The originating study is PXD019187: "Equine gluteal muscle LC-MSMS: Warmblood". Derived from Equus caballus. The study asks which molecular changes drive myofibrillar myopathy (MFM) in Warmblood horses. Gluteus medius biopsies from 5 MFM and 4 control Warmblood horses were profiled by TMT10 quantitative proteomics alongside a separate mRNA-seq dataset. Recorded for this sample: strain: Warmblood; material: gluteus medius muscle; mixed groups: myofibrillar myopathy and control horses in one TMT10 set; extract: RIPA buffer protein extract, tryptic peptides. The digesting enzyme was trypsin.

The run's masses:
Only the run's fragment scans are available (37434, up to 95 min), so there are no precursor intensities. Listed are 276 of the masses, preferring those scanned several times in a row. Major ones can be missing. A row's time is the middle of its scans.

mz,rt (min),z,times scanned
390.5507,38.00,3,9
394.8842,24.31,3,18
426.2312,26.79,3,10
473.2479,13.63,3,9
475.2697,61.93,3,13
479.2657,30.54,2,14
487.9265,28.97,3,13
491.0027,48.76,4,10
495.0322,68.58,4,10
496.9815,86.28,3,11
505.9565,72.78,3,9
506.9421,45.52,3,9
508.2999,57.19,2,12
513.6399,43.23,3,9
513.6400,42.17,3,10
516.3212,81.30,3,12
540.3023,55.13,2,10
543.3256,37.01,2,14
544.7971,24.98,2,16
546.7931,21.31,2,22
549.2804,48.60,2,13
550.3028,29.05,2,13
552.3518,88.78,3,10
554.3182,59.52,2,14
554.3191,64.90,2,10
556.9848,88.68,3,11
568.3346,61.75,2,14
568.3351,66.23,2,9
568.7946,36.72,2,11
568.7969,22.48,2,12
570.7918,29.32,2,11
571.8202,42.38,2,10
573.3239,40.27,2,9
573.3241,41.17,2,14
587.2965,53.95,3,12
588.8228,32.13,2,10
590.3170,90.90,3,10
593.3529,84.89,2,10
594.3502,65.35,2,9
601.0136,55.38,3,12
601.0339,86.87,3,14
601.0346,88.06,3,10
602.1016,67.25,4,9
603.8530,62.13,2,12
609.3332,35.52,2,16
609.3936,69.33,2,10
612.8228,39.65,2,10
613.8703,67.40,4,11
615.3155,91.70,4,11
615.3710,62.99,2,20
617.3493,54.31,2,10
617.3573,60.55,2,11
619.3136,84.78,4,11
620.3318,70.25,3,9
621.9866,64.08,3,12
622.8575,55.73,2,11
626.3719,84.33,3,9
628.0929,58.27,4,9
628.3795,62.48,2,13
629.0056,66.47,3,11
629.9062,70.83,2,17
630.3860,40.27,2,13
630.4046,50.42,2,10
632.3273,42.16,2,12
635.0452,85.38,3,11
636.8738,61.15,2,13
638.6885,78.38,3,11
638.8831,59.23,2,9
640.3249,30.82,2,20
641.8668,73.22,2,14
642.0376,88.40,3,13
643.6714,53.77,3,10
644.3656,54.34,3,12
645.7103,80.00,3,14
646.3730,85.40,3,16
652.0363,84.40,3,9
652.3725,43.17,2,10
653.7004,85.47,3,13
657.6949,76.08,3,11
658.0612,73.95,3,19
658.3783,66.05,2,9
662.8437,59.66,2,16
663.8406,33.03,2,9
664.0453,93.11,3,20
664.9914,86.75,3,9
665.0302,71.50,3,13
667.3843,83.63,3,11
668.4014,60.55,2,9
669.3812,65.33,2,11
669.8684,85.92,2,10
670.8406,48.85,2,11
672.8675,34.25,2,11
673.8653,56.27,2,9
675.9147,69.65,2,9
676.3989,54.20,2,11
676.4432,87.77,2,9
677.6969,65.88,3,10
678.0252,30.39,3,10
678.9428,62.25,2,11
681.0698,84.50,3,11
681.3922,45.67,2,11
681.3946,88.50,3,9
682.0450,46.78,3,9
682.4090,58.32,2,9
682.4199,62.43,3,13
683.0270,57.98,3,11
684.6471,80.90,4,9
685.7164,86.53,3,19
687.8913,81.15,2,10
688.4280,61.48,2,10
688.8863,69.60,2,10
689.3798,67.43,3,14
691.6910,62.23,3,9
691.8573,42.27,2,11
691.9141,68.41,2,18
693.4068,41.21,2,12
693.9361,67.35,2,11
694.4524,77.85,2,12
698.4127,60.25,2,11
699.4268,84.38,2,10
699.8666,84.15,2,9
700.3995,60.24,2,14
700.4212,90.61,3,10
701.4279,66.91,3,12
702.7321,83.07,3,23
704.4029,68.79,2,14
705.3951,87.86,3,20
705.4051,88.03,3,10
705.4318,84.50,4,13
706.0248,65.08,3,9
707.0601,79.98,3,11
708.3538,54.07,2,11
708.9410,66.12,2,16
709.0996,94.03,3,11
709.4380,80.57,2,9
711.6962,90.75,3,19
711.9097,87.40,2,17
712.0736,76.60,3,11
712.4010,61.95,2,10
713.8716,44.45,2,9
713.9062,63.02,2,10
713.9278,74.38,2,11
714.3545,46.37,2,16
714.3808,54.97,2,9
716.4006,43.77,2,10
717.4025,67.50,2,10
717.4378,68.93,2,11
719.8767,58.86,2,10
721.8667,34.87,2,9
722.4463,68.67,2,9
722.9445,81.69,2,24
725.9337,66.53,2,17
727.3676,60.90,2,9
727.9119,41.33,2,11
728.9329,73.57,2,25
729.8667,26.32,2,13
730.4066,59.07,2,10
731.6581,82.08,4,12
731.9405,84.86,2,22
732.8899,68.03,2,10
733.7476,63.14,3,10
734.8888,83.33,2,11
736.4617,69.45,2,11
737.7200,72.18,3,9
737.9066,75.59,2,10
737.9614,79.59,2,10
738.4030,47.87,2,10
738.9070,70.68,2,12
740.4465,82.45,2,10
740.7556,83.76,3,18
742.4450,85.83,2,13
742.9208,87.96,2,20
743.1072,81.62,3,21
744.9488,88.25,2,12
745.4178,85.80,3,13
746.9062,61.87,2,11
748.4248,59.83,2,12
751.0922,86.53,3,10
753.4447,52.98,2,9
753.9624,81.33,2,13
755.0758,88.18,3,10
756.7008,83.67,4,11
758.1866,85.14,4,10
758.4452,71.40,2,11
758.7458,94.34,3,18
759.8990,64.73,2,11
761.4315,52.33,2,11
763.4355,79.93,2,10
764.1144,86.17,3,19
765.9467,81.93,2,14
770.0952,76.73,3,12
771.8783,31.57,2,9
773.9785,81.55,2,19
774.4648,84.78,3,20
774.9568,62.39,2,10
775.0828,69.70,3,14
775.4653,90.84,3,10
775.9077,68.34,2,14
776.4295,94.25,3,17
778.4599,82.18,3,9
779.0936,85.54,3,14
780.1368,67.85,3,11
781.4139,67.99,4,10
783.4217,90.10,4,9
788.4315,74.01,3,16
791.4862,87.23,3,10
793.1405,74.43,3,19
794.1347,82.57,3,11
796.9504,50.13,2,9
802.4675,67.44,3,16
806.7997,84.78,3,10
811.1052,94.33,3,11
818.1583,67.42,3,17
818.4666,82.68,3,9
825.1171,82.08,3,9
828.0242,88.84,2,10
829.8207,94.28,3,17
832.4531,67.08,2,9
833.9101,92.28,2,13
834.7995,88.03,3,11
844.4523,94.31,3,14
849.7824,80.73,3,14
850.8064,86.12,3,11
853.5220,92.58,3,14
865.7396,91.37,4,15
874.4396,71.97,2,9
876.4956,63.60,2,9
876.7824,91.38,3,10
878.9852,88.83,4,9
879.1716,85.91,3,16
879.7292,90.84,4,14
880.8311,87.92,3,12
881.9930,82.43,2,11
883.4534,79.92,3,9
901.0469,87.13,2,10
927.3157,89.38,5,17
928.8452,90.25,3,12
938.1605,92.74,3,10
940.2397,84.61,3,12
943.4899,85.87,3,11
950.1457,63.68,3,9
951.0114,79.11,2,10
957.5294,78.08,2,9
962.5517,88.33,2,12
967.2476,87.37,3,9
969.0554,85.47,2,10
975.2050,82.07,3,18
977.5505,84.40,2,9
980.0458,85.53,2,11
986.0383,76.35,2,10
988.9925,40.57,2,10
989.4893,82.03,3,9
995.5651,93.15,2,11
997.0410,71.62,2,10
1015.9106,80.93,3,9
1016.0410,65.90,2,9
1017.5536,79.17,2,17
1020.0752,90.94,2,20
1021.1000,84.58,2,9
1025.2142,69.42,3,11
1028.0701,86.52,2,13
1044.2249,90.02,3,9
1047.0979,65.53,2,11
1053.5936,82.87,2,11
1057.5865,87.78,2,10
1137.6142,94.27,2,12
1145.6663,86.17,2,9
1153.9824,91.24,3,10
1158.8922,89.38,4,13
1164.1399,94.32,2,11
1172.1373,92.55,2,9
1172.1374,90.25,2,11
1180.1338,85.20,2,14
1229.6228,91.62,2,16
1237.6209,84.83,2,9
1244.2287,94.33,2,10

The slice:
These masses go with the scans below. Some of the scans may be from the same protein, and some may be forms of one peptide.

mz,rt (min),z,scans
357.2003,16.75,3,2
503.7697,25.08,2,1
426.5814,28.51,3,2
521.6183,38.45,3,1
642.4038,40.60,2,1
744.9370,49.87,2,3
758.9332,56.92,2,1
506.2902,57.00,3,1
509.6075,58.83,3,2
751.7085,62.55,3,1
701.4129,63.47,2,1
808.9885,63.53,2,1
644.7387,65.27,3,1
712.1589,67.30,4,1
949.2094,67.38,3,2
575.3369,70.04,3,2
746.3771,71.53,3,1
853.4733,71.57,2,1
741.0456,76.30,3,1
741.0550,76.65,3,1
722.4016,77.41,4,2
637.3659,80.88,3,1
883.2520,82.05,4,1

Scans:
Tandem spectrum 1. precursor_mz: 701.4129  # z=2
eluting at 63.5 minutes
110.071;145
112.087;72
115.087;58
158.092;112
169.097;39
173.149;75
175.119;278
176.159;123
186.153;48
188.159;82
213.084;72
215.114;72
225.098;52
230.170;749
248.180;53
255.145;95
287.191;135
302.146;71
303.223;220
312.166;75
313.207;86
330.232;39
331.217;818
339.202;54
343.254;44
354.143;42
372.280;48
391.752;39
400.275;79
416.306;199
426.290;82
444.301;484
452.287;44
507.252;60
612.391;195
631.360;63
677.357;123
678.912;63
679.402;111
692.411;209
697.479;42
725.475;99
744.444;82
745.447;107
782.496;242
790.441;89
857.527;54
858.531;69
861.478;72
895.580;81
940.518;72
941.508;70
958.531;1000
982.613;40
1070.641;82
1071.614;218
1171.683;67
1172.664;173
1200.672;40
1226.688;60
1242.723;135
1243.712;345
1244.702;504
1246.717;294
Peptide call: (+229.16)-TLPALGLSTSGR - 0.99
Protein: Titin (TTN, A0A5F5PKC5)
Labelled peaks:
175.12	y1
507.25	y5
677.36	y7
790.44	y8
861.48	y9
958.53	y10
1071.61	y11
331.22	b1
444.30	b2
612.39	b4
725.48	b5
782.50	b6
895.58	b7
982.61	b8
158.09	y1-NH3
215.11	y2-NH3
302.15	y3-NH3
940.52	y10-H2O
941.51	y10-NH3
426.29	b2-H2O
303.22	a1
416.31	a2
697.48	a5
692.41	precursor-H2O²⁺
169.10	int PA
339.20	int PALG
452.29	int PALGL
112.09	immonium R-NH3
230.17	intact tag

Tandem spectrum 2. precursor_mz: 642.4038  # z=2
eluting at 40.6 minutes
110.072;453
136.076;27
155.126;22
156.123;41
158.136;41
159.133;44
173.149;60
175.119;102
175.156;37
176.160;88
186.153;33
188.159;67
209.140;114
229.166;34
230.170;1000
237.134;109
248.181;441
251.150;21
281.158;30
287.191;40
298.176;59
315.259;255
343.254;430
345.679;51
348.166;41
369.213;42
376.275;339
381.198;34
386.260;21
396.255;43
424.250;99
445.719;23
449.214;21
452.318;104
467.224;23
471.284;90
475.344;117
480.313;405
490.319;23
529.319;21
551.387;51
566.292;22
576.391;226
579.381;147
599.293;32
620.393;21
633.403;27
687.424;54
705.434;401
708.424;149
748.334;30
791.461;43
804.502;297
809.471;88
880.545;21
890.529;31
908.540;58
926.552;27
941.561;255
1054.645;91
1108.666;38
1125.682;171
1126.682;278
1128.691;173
Peptide call: (+229.16)-LHVETVK(+229.16) - 0.99
Protein: Titin (TTN, A0A5F5PKC5)
Labelled peaks:
376.28	y1
475.34	y2
576.39	y3
705.43	y4
804.50	y5
941.56	y6
471.28	y6²⁺
343.25	b1
480.31	b2
579.38	b3
708.42	b4
809.47	b5
908.54	b6
687.42	y4-H2O
791.46	b5-H2O
890.53	b6-H2O
315.26	a1
452.32	a2
551.39	a3
880.55	a6
633.40	precursor-H2O²⁺
209.14	int HV-CO
237.13	int HV
467.22	int HVET
110.07	immonium H
230.17	intact tag

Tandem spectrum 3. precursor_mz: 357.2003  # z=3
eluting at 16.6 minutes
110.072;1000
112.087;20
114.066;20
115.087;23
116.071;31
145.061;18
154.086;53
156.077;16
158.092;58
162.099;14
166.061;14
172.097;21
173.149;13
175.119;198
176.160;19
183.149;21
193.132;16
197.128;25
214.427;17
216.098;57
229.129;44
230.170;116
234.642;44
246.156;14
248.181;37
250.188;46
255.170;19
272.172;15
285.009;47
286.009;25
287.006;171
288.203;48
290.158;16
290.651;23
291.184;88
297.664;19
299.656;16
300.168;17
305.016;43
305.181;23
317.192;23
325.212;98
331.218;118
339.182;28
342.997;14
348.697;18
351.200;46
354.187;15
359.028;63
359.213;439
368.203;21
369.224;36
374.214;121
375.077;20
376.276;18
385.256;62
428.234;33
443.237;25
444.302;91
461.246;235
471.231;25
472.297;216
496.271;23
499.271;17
Peptide call: (+229.16)-ELHSGAAR - 0.99
Protein: Titin (TTN, A0A5F5PKC5)
Labelled peaks:
175.12	y1
246.16	y2
317.19	y3
374.21	y4
461.25	y5
299.66	y6²⁺
359.21	b1
472.30	b2
305.18	b3²⁺
348.70	b4²⁺
158.09	y1-NH3
229.13	y2-NH3
300.17	y3-NH3
443.24	y5-H2O
290.65	y6-H2O²⁺
368.20	b5-H2O²⁺
331.22	a1
444.30	a2
351.20	precursor-H2O³⁺
145.06	int SG
216.10	int SGA
110.07	immonium H
112.09	immonium R-NH3
230.17	intact tag

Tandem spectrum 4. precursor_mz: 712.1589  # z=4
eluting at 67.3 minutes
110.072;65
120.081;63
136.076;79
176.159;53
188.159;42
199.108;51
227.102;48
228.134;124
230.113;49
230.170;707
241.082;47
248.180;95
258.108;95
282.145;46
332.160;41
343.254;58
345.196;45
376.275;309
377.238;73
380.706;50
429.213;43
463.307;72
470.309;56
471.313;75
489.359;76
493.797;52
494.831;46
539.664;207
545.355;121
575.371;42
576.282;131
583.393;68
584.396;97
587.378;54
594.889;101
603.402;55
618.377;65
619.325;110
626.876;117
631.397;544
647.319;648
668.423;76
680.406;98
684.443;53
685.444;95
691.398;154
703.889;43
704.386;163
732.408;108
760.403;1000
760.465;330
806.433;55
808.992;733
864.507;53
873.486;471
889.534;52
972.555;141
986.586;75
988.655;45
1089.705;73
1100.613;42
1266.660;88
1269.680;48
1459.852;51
Peptide call: (+229.16)-DSSGALIVQEPPSFVTK(+229.16)PASK(+229.16) - 0.99
Protein: Titin (TTN, A0A5F5PKC5)
Labelled peaks:
376.28	y1
463.31	y2
631.40	y4
988.66	y5
494.83	y5²⁺
1089.71	y6
545.36	y6²⁺
594.89	y7²⁺
668.42	y8²⁺
760.47	y10²⁺
808.99	y11²⁺
539.66	y11³⁺
345.20	b1
576.28	b4
647.32	b5
760.40	b6
873.49	b7
972.56	b8
1100.61	b9
864.51	y12-H2O²⁺
619.33	a5
732.41	a6
199.11	int EP-CO
227.10	int EP
228.13	int VQ
230.11	int QE-CO
258.11	int QE
282.15	int PPS
332.16	int PSF
429.21	int PPSF
889.53	int PSFVTK(+229.16)
120.08	immonium F
230.17	intact tag

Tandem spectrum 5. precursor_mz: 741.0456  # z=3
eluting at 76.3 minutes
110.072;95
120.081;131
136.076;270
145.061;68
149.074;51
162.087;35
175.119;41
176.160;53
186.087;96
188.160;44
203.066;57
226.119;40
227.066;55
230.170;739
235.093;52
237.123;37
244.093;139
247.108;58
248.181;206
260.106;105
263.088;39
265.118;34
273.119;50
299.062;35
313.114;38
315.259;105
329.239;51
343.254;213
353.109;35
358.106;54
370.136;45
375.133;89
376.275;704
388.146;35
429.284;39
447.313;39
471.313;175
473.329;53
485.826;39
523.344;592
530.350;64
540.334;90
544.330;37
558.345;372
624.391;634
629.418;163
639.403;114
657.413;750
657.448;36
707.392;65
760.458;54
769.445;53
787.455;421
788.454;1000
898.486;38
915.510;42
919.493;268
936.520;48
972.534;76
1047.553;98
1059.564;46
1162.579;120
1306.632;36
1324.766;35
Peptide call: (+229.16)-IQSVMMQDSGQYTFK(+229.16) - 0.99
Protein: Titin (TTN, A0A5F5PKC5)
Labelled peaks:
376.28	y1
523.34	y2
624.39	y3
787.46	y4
915.51	y5
972.53	y6
1059.56	y7
343.25	b1
471.31	b2
558.35	b3
657.41	b4
788.45	b5
919.49	b6
1047.55	b7
1162.58	b8
1306.63	b10
769.45	y4-H2O
898.49	y5-NH3
540.33	b3-H2O
639.40	b4-H2O
315.26	a1
530.35	a3
629.42	a4
760.46	a5
145.06	int SG
186.09	int GQ
203.07	int DS
235.09	int MM-CO
237.12	int YT-CO
244.09	int QD
247.11	int YT-H2O
260.11	int MQ
263.09	int MM
265.12	int YT
273.12	int SGQ
375.13	int MQD
388.15	int QDSG
120.08	immonium F
136.08	immonium Y
230.17	intact tag

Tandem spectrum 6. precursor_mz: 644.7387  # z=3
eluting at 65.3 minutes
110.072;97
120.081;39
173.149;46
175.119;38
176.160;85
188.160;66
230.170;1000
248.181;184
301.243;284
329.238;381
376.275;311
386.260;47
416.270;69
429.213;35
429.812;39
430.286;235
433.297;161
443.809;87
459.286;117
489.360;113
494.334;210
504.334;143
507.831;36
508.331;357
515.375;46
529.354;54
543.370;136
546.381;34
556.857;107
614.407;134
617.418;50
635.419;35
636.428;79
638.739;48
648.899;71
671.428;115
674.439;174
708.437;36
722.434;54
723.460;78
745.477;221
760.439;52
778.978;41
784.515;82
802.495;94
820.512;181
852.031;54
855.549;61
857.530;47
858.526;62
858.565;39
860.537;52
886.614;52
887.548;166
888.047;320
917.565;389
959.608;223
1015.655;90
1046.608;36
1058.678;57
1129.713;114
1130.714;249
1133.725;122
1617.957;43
Peptide call: (+229.16)-VSLK(+229.16)EPPSFIK(+229.16) - 0.99
Protein: Titin (TTN, A0A5F5PKC5)
Labelled peaks:
376.28	y1
489.36	y2
636.43	y3
723.46	y4
820.51	y5
917.57	y6
459.29	y6²⁺
1046.61	y7
802.50	y10²⁺
329.24	b1
416.27	b2
529.35	b3
886.61	b4
443.81	b4²⁺
1015.66	b5
508.33	b5²⁺
556.86	b6²⁺
648.90	b8²⁺
722.43	b9²⁺
778.98	b10²⁺
301.24	a1
638.74	precursor-H2O³⁺
429.21	int PPSF
120.08	immonium F
230.17	intact tag
Probable second peptide in the scan: (+229.16)-VTIAGLAGK(+229.16), charge 2, m/z 644.42; its peaks: b2 430.29, y2 433.30, y3 504.33, b3 543.37, b4 614.41, y4 617.42, b5 671.43, y5 674.44, y6 745.48, b6 784.52, b7 855.55, y7 858.57, y8 959.61

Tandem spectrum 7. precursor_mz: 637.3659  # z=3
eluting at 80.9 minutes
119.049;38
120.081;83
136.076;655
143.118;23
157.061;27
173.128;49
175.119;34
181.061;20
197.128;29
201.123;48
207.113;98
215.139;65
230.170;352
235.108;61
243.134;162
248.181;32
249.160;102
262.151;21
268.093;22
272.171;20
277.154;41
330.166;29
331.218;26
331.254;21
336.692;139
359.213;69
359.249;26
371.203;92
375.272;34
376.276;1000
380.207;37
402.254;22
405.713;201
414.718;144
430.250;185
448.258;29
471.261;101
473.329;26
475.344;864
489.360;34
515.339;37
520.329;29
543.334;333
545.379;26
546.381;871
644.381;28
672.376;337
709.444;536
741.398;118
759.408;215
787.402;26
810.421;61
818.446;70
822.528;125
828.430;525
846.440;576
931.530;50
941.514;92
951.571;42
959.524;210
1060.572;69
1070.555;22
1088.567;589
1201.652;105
Peptide call: (+229.16)-EALESSLELYAVK(+229.16) - 0.99
Protein: Titin (TTN, A0A5F5PKC5)
Labelled peaks:
376.28	y1
475.34	y2
546.38	y3
709.44	y4
822.53	y5
951.57	y6
359.21	b1
430.25	b2
543.33	b3
672.38	b4
759.41	b5
846.44	b6
959.52	b7
1088.57	b8
1201.65	b9
359.25	y1-NH3
741.40	b5-H2O
828.43	b6-H2O
941.51	b7-H2O
1070.56	b8-H2O
331.22	a1
402.25	a2
515.34	a3
644.38	a4
818.45	a6
931.53	a7
1060.57	a8
173.13	int SL-CO
201.12	int SL
207.11	int YA-CO
215.14	int LE-CO
235.11	int YA
243.13	int LE
249.16	int LY-CO
277.15	int LY
330.17	int LES
136.08	immonium Y
230.17	intact tag

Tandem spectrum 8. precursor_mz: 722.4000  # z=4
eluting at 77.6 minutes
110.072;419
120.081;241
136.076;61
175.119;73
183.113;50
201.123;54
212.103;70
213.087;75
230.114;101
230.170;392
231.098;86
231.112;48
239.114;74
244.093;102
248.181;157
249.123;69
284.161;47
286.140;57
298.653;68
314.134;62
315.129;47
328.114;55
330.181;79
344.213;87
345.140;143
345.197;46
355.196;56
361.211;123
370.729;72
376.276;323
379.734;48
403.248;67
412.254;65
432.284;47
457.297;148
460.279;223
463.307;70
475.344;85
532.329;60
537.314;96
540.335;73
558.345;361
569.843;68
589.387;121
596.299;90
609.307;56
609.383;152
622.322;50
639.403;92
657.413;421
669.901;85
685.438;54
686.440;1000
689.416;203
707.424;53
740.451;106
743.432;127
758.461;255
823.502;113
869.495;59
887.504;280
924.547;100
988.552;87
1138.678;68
Peptide call: (+229.16)-NLTVTETQDAVFTVTLTHPNVK(+229.16) - 0.99
Protein: Titin (TTN, A0A5F5PKC5)
Labelled peaks:
376.28	y1
475.34	y2
589.39	y3
686.44	y4
823.50	y5
412.25	y5²⁺
924.55	y6
1138.68	y8
569.84	y8²⁺
669.90	y10²⁺
743.43	y11²⁺
344.21	b1
457.30	b2
558.35	b3
657.41	b4
758.46	b5
887.50	b6
988.55	b7
540.34	b3-H2O
639.40	b4-H2O
740.45	b5-H2O
869.50	b6-H2O
183.11	int TV-H2O
201.12	int TV
212.10	int PN
213.09	int TE-H2O
230.11	int TQ
231.10	int TE
231.11	int FT-H2O
239.11	int TH
244.09	int QD
249.12	int FT
286.14	int DAV
315.13	int QDA
345.14	int TQD
110.07	immonium H
120.08	immonium F
230.17	intact tag

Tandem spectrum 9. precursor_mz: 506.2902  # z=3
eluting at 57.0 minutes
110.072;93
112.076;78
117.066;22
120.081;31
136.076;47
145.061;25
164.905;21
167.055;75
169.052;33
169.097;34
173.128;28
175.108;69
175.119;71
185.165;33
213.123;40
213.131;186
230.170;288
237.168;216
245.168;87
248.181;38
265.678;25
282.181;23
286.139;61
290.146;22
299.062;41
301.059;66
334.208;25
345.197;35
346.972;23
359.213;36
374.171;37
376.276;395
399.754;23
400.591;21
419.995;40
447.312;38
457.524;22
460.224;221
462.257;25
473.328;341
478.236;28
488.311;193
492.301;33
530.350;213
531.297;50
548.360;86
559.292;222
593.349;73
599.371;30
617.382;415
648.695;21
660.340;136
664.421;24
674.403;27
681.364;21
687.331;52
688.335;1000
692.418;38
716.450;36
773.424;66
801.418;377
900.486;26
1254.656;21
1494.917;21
Peptide call: (+229.16)-DDVELVSGPK(+229.16) - 0.99
Protein: Titin (TTN, A0A5F5PKC5)
Labelled peaks:
376.28	y1
473.33	y2
237.17	y2²⁺
530.35	y3
265.68	y3²⁺
617.38	y4
716.45	y5
345.20	b1
460.22	b2
559.29	b3
688.34	b4
801.42	b5
900.49	b6
599.37	y4-H2O
531.30	a3
660.34	a4
773.42	a5
117.07	int SG-CO
145.06	int SG
230.17	intact tag

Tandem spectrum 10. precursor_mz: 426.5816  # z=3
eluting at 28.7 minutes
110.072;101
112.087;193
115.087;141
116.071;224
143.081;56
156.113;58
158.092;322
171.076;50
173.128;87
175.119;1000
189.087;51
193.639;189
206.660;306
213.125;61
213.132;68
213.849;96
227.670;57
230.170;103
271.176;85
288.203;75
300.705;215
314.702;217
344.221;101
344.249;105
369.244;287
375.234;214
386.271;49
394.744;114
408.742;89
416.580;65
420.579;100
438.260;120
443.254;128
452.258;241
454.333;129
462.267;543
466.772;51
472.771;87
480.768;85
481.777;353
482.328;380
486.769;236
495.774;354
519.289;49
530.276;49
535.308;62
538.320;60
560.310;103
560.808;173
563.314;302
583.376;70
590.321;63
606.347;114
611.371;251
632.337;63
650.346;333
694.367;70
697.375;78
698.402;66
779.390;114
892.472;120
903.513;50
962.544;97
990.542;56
Peptide call: (+229.16)-RIESTSSLR - 0.99
Protein: Titin (TTN, A0A5F5PKC5)
Labelled peaks:
175.12	y1
288.20	y2
375.23	y3
462.27	y4
563.31	y5
650.35	y6
779.39	y7
892.47	y8
386.27	b1
193.64	b1²⁺
314.70	b3²⁺
408.74	b5²⁺
903.51	b6
452.26	b6²⁺
990.54	b7
495.77	b7²⁺
158.09	y1-NH3
271.18	y2-NH3
632.34	y6-H2O
482.33	b2-NH3
611.37	b3-NH3
698.40	b4-NH3
443.25	b6-H2O²⁺
486.77	b7-H2O²⁺
962.54	a7
420.58	precursor-H2O³⁺
171.08	int ST-H2O
189.09	int ST
112.09	immonium R-NH3
230.17	intact tag

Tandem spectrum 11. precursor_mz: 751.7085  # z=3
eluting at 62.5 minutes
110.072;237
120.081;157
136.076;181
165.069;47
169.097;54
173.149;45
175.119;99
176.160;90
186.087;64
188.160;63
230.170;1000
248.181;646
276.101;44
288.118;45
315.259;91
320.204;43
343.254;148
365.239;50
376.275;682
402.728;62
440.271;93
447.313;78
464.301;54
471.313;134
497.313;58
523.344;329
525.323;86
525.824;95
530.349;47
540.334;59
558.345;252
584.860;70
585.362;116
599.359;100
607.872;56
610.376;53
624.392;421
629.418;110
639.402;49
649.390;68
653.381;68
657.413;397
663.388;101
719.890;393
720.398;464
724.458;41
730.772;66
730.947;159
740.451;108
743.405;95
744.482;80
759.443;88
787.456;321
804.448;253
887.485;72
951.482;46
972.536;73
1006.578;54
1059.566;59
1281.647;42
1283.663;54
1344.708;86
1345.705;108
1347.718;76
Against scan 5, this peptide measures about 31.99 Da heavier. The peaks in common include scan 5's b3, b4, y1, y2, y3, y4, y6 and y7. Moved by the same mass: that scan's b6 to 951.48.
Peptide call: (+229.16)-IQSVM(+15.99)M(+15.99)QDSGQYTFK(+229.16) - 0.99
Protein: Titin (TTN, A0A5F5PKC5)
Labelled peaks:
376.28	y1
523.34	y2
624.39	y3
787.46	y4
972.54	y6
1059.57	y7
343.25	b1
471.31	b2
558.35	b3
657.41	b4
804.45	b5
951.48	b6
540.33	b3-H2O
639.40	b4-H2O
740.45	b5-CH4SO
887.49	b6-CH4SO
315.26	a1
530.35	a3
629.42	a4
120.08	immonium F
136.08	immonium Y
230.17	intact tag

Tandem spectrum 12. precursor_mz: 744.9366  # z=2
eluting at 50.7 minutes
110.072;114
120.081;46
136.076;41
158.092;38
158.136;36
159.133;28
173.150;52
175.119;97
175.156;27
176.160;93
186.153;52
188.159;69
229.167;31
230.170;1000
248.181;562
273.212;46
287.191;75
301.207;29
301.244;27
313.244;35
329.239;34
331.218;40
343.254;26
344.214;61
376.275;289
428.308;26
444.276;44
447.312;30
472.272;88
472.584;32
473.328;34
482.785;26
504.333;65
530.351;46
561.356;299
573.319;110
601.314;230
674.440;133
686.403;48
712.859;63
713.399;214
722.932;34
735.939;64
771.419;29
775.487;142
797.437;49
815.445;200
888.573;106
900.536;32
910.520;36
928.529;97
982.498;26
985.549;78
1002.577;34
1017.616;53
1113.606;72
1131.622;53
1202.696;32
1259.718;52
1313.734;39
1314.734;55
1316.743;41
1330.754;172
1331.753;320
Peptide call: (+229.16)-GGQELTLGQK(+229.16) - 0.99
Protein: Titin (TTN, A0A5F5PKC5)
Labelled peaks:
376.28	y1
504.33	y2
561.36	y3
674.44	y4
775.49	y5
888.57	y6
1017.62	y7
1202.70	y9
287.19	b1
344.21	b2
472.27	b3
601.31	b4
815.45	b6
928.53	b7
985.55	b8
1113.61	b9
797.44	b6-H2O
910.52	b7-H2O
444.28	a3
573.32	a4
900.54	a7
735.94	precursor-H2O²⁺
230.17	intact tag

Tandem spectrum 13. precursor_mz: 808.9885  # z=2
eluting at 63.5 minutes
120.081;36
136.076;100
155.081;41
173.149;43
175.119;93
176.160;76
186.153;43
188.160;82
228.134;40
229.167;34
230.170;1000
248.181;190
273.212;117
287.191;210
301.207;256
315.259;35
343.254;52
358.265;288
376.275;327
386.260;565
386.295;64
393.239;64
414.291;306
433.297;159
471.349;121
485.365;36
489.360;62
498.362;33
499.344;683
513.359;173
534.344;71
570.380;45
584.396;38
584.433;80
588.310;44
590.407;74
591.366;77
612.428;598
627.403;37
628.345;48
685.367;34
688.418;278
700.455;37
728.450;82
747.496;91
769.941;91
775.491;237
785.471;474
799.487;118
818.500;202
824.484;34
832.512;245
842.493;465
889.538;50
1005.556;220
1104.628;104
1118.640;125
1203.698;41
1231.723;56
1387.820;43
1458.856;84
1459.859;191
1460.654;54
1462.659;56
Peptide call: (+229.16)-ALVGGTAPMTIK(+229.16) - 0.99
Protein: Titin (TTN, A0A5F5PKC5)
Labelled peaks:
376.28	y1
489.36	y2
590.41	y3
818.50	y5
889.54	y6
1104.63	y9
1203.70	y10
301.21	b1
414.29	b2
513.36	b3
570.38	b4
627.40	b5
728.45	b6
799.49	b7
358.27	y1-H2O
471.35	y2-H2O
273.21	a1
386.30	a2
485.37	a3
700.46	a6
230.17	intact tag

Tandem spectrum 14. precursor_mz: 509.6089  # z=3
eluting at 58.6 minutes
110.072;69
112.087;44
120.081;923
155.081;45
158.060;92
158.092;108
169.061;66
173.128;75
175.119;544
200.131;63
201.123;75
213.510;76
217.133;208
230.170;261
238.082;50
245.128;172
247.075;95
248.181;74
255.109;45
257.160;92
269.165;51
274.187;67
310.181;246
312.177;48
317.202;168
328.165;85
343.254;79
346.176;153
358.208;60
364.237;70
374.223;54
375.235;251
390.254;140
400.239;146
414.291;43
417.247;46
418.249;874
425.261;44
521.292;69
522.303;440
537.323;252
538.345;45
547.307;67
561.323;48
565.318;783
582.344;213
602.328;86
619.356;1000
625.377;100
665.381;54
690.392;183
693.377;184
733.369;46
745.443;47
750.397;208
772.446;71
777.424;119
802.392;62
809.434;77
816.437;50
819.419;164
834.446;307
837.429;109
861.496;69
Peptide call: (+229.16)-STFQGSAPFTVR - 0.99
Protein: Titin (TTN, A0A5F5PKC5)
Labelled peaks:
175.12	y1
274.19	y2
375.24	y3
522.30	y4
619.36	y5
310.18	y5²⁺
690.39	y6
777.42	y7
834.45	y8
317.20	b1
418.25	b2
565.32	b3
693.38	b4
750.40	b5
837.43	b6
158.09	y1-NH3
257.16	y2-NH3
358.21	y3-NH3
602.33	y5-NH3
816.44	y8-H2O
400.24	b2-H2O
547.31	b3-H2O
733.37	b5-NH3
819.42	b6-H2O
390.25	a2
537.32	a3
665.38	a4
809.43	a6
173.13	int TV-CO
201.12	int TV
217.13	int PF-CO
245.13	int PF
328.17	int PFT-H2O
346.18	int PFT
112.09	immonium R-NH3
120.08	immonium F
230.17	intact tag

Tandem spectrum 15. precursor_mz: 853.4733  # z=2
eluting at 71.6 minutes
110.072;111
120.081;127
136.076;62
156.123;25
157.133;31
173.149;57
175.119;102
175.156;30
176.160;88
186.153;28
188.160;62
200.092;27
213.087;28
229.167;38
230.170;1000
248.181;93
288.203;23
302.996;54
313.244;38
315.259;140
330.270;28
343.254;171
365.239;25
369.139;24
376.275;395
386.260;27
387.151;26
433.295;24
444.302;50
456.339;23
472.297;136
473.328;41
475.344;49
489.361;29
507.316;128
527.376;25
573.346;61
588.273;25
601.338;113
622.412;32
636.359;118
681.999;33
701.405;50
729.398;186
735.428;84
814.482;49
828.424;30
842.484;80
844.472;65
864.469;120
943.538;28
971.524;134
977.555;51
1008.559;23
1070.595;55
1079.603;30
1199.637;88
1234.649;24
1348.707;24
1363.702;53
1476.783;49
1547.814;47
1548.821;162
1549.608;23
Peptide call: (+229.16)-IEEQIEVEMK(+229.16) - 0.99
Protein: Titin (TTN, A0A5F5PKC5)
Labelled peaks:
376.28	y1
507.32	y2
636.36	y3
735.43	y4
864.47	y5
977.56	y6
1234.65	y8
1363.70	y9
343.25	b1
472.30	b2
601.34	b3
729.40	b4
842.48	b5
971.52	b6
1070.60	b7
1199.64	b8
315.26	a1
444.30	a2
573.35	a3
701.41	a4
814.48	a5
943.54	a6
844.47	precursor-H2O²⁺
369.14	int EEQ-H2O
387.15	int EEQ
230.17	intact tag

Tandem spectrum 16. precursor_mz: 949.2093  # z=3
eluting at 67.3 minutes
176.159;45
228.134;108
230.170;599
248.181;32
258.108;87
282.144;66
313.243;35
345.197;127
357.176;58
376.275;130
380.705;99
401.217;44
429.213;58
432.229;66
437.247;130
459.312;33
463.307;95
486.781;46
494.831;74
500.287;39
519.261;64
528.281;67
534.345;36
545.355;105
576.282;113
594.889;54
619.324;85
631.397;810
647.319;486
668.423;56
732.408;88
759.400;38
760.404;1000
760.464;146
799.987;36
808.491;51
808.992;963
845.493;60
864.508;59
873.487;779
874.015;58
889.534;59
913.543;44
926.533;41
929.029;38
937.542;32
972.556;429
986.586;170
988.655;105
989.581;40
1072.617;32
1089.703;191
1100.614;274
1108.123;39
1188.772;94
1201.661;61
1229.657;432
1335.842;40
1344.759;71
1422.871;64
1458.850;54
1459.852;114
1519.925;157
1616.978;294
Same neutral mass as scan 4, in a different charge state and at about the same time. Shared peaks include scan 4's y5, y5²⁺, y6, y6²⁺, y7²⁺, y8²⁺, y10²⁺ and y11²⁺.
Peptide call: (+229.16)-DSSGALIVQEPPSFVTK(+229.16)PASK(+229.16) - 0.99
Protein: Titin (TTN, A0A5F5PKC5)
Labelled peaks:
376.28	y1
463.31	y2
534.35	y3
631.40	y4
988.66	y5
494.83	y5²⁺
1089.70	y6
545.36	y6²⁺
1188.77	y7
594.89	y7²⁺
1335.84	y8
668.42	y8²⁺
1422.87	y9
1519.93	y10
760.46	y10²⁺
1616.98	y11
808.99	y11²⁺
937.54	y13²⁺
345.20	b1
432.23	b2
519.26	b3
576.28	b4
647.32	b5
760.40	b6
873.49	b7
972.56	b8
1100.61	b9
1229.66	b10
1108.12	b17²⁺
799.99	y11-H2O²⁺
864.51	y12-H2O²⁺
929.03	y13-NH3²⁺
619.32	a5
732.41	a6
845.49	a7
1072.62	a9
1201.66	a10
228.13	int VQ
258.11	int QE
282.14	int PPS
357.18	int VQE
429.21	int PPSF
459.31	int TK(+229.16)
528.28	int PPSFV
889.53	int PSFVTK(+229.16)
230.17	intact tag

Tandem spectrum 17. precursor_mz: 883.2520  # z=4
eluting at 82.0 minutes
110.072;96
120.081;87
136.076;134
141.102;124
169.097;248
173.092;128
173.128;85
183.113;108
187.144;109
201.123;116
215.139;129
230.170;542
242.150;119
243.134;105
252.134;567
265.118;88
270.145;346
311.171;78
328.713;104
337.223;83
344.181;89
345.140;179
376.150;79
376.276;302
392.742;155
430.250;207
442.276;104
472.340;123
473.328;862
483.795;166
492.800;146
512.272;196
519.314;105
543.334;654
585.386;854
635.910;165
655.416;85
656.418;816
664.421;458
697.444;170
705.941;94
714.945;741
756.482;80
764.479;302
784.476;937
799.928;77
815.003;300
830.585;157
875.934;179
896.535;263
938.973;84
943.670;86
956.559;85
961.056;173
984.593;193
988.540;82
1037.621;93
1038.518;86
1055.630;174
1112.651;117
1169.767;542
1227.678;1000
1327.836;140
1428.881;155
Peptide call: (+229.16)-AELIQVTAGDPATLEYTVTGTPELK(+229.16)PK(+229.16) - 0.99
Protein: Titin (TTN, A0A5F5PKC5)
Labelled peaks:
376.28	y1
473.33	y2
830.59	y3
943.67	y4
472.34	y4²⁺
1169.77	y6
585.39	y6²⁺
635.91	y7²⁺
1327.84	y8
664.42	y8²⁺
1428.88	y9
714.95	y9²⁺
764.48	y10²⁺
815.00	y11²⁺
896.54	y12²⁺
961.06	y13²⁺
430.25	b2
543.33	b3
656.42	b4
784.48	b5
984.59	b7
1055.63	b8
1112.65	b9
1227.68	b10
655.42	y8-H2O²⁺
705.94	y9-H2O²⁺
1037.62	b8-H2O
756.48	a5
141.10	int PA-CO
169.10	int PA
173.09	int TA
173.13	int VT-CO
183.11	int VT-H2O
187.14	int TL-CO
201.12	int VT
215.14	int TL
242.15	int IQ
243.13	int EL
252.13	int PAT-H2O
265.12	int YT
270.15	int PAT
344.18	int TLE
345.14	int TAGD
512.27	int PATLE
697.44	int PELK(+229.16)
136.08	immonium Y
230.17	intact tag

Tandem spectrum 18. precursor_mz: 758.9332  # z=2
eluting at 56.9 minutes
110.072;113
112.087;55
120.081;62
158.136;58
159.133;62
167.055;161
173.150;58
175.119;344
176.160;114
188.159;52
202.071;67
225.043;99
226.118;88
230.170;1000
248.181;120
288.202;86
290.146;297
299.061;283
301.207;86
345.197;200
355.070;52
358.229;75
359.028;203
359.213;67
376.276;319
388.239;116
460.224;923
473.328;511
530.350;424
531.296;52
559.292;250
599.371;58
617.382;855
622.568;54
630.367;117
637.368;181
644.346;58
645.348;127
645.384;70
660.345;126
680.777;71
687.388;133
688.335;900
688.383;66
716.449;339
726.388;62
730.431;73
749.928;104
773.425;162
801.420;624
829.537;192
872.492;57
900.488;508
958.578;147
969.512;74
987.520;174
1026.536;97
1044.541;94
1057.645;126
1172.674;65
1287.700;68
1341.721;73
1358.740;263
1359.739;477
Same neutral mass as scan 9, at another charge and at about the same time. Shared peaks include that scan's b4, b5, b6, y1, y2, y3, y4 and y5.
Peptide call: (+229.16)-DDVELVSGPK(+229.16) - 0.99
Protein: Titin (TTN, A0A5F5PKC5)
Labelled peaks:
376.28	y1
473.33	y2
530.35	y3
617.38	y4
716.45	y5
829.54	y6
958.58	y7
1057.65	y8
1172.67	y9
345.20	b1
460.22	b2
559.29	b3
688.34	b4
801.42	b5
900.49	b6
987.52	b7
1044.54	b8
599.37	y4-H2O
969.51	b7-H2O
1026.54	b8-H2O
531.30	a3
660.35	a4
773.43	a5
872.49	a6
749.93	precursor-H2O²⁺
230.17	intact tag

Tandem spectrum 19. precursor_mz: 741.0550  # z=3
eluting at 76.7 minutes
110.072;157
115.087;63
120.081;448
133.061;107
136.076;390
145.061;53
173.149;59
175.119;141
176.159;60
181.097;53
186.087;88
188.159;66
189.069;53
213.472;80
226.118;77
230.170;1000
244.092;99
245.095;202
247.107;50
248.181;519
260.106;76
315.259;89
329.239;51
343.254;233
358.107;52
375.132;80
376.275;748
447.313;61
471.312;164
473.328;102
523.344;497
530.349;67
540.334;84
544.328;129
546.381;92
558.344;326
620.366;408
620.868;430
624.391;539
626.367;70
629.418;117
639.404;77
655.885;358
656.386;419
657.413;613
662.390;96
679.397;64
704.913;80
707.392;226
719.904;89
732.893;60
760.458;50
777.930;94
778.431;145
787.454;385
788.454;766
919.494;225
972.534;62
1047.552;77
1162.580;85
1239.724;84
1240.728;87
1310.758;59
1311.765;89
The same precursor as scan 5 and at about the same time. Recurring here: that scan's b6, b7, b8, y1, y2, y3, y4 and y6.
Peptide call: (+229.16)-IQSVMMQDSGQYTFK(+229.16) - 0.90
Protein: Titin (TTN, A0A5F5PKC5)
Labelled peaks:
376.28	y1
523.34	y2
624.39	y3
787.45	y4
972.53	y6
343.25	b1
471.31	b2
558.34	b3
657.41	b4
788.45	b5
919.49	b6
1047.55	b7
1162.58	b8
540.33	b3-H2O
639.40	b4-H2O
315.26	a1
530.35	a3
629.42	a4
760.46	a5
145.06	int SG
186.09	int GQ
244.09	int QD
260.11	int MQ
375.13	int MQD
120.08	immonium F
136.08	immonium Y
230.17	intact tag

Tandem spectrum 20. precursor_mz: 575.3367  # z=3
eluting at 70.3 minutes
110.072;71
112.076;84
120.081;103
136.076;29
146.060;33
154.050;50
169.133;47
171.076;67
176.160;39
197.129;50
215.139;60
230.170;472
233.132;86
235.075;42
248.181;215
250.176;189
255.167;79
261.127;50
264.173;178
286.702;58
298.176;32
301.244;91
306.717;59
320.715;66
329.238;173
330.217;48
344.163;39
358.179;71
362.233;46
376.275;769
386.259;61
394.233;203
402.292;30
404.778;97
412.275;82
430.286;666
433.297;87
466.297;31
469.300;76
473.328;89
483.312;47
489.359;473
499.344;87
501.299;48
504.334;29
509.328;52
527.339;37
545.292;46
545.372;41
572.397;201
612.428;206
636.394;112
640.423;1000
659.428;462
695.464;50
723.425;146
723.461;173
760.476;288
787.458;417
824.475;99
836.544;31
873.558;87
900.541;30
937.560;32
Peptide call: (+229.16)-VTPIM(+15.99)ITSM(+15.99)LK(+229.16) - 0.99
Protein: Titin (TTN, A0A5F5PKC5)
Labelled peaks:
376.28	y1
489.36	y2
636.39	y3
723.43	y4
824.48	y5
937.56	y6
329.24	b1
430.29	b2
527.34	b3
640.42	b4
787.46	b5
900.54	b6
572.40	y3-CH4SO
659.43	y4-CH4SO
760.48	y5-CH4SO
873.56	y6-CH4SO
412.28	b2-H2O
509.33	b3-H2O
723.46	b5-CH4SO
836.54	b6-CH4SO
301.24	a1
402.29	a2
499.34	a3
612.43	a4
197.13	int IT-H2O
215.14	int IT
233.13	int IM(+15.99)-CO
235.08	int SM(+15.99)
261.13	int IM(+15.99)
358.18	int PIM(+15.99)
230.17	intact tag

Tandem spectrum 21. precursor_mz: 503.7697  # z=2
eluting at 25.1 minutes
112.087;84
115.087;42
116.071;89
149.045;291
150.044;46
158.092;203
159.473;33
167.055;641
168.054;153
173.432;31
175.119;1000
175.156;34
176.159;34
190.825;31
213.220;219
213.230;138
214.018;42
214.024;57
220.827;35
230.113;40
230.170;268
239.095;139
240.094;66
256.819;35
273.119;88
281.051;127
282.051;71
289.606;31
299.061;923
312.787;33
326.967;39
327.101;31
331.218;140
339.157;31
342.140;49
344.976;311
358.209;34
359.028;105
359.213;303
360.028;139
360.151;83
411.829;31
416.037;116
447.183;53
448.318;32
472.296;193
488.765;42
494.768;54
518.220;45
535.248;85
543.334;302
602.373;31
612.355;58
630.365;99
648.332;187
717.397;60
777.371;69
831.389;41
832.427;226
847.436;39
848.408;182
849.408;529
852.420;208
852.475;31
Peptide call: (+229.16)-EIASSDR - 0.99
Protein: Titin (TTN, A0A5F5PKC5)
Labelled peaks:
175.12	y1
535.25	y5
648.33	y6
359.21	b1
472.30	b2
543.33	b3
630.37	b4
717.40	b5
832.43	b6
158.09	y1-NH3
273.12	y2-NH3
360.15	y3-NH3
447.18	y4-NH3
518.22	y5-NH3
612.36	b4-H2O
331.22	a1
602.37	a4
494.77	precursor-H2O²⁺
112.09	immonium R-NH3
230.17	intact tag

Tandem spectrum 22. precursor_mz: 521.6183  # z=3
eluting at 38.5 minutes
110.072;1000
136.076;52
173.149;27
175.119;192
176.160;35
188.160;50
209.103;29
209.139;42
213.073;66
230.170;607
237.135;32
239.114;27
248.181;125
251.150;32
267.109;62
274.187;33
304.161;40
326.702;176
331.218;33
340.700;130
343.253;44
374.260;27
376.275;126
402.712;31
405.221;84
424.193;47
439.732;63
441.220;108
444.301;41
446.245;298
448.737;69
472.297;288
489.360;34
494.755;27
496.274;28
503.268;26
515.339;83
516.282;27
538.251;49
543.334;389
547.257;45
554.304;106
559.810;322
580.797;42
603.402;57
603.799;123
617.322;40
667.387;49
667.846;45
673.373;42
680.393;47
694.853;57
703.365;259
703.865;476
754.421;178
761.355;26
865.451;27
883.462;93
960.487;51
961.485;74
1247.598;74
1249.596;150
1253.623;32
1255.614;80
Peptide call: (+229.16)-LEAHESLLHER - 0.99
Protein: Titin (TTN, A0A5F5PKC5)
Labelled peaks:
175.12	y1
304.16	y2
441.22	y3
554.30	y4
667.39	y5
754.42	y6
883.46	y7
343.25	b1
472.30	b2
543.33	b3
680.39	b4
340.70	b4²⁺
405.22	b5²⁺
448.74	b6²⁺
424.19	y3-NH3
865.45	y7-H2O
439.73	b6-H2O²⁺
496.27	b7-H2O²⁺
444.30	a2
515.34	a3
209.10	int AH
239.11	int HE-CO
251.15	int LH
267.11	int HE
110.07	immonium H
230.17	intact tag

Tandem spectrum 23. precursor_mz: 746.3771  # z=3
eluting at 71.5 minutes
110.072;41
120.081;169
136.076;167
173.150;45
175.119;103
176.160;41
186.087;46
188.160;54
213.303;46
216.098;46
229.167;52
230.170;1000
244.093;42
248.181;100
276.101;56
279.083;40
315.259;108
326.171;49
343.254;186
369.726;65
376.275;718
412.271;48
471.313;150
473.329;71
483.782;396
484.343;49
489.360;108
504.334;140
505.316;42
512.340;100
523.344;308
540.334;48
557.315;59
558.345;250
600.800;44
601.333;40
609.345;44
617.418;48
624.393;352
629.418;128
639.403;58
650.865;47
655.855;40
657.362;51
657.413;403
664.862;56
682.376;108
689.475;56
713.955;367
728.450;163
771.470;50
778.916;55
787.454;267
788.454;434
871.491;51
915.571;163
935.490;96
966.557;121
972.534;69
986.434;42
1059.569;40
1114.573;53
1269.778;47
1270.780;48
Against scan 11, the neutral mass is about 15.99 Da lighter. The peaks in common include scan 11's b3, b4, y1, y2, y3, y4, y6 and y7. Moved by the same mass: scan 11's b5 to 788.45, b6 to 935.49.
Peptide call: (+229.16)-IQSVMM(+15.99)QDSGQYTFK(+229.16) - 0.98
Protein: Titin (TTN, A0A5F5PKC5)
Labelled peaks:
376.28	y1
523.34	y2
624.39	y3
787.45	y4
972.53	y6
1059.57	y7
343.25	b1
471.31	b2
558.35	b3
657.41	b4
788.45	b5
935.49	b6
540.33	b3-H2O
639.40	b4-H2O
871.49	b6-CH4SO
1114.57	b8-CH4SO
315.26	a1
629.42	a4
186.09	int GQ
216.10	int QS
244.09	int QD
276.10	int M(+15.99)Q
279.08	int MM(+15.99)
120.08	immonium F
136.08	immonium Y
230.17	intact tag

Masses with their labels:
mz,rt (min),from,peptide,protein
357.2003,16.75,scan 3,(+229.16)-ELHSGAAR,TTN
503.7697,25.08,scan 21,(+229.16)-EIASSDR,TTN
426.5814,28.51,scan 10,(+229.16)-RIESTSSLR,TTN
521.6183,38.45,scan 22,(+229.16)-LEAHESLLHER,TTN
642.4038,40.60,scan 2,(+229.16)-LHVETVK(+229.16),TTN
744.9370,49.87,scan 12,(+229.16)-GGQELTLGQK(+229.16),TTN
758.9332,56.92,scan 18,(+229.16)-DDVELVSGPK(+229.16),TTN
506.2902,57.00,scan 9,(+229.16)-DDVELVSGPK(+229.16),TTN
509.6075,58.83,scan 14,(+229.16)-STFQGSAPFTVR,TTN
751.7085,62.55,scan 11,(+229.16)-IQSVM(+15.99)M(+15.99)QDSGQYTFK(+229.16),TTN
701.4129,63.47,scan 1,(+229.16)-TLPALGLSTSGR,TTN
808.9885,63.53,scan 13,(+229.16)-ALVGGTAPMTIK(+229.16),TTN
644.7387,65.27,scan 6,(+229.16)-VSLK(+229.16)EPPSFIK(+229.16),TTN
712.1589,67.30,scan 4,(+229.16)-DSSGALIVQEPPSFVTK(+229.16)PASK(+229.16),TTN
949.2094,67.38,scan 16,(+229.16)-DSSGALIVQEPPSFVTK(+229.16)PASK(+229.16),TTN
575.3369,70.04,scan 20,(+229.16)-VTPIM(+15.99)ITSM(+15.99)LK(+229.16),TTN
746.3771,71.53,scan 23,(+229.16)-IQSVMM(+15.99)QDSGQYTFK(+229.16),TTN
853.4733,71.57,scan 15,(+229.16)-IEEQIEVEMK(+229.16),TTN
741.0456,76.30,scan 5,(+229.16)-IQSVMMQDSGQYTFK(+229.16),TTN
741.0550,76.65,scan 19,(+229.16)-IQSVMMQDSGQYTFK(+229.16),TTN
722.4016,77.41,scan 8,(+229.16)-NLTVTETQDAVFTVTLTHPNVK(+229.16),TTN
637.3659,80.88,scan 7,(+229.16)-EALESSLELYAVK(+229.16),TTN
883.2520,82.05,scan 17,(+229.16)-AELIQVTAGDPATLEYTVTGTPELK(+229.16)PK(+229.16),TTN

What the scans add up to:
- Scans 1, 2, 3, 4, 5, 6, 7, 8, 9, 10, 11, 12, 13, 14, 15, 16, 17, 18, 19, 20, 21, 22 and 23: 18 peptides of Titin (TTN, A0A5F5PKC5). These scans cover residues 2287-2298, 2574-2595, 2649-2655, 2825-2835, 3292-3312, 3882-3908, 4011-4017, 4054-4074, 4086-4097, 4116-4128, 4350-4358, 4474-4483, 4648-4659, 4666-4673, 4901-4911, 5059-5073 and 5225-5234 of its 34359 residues.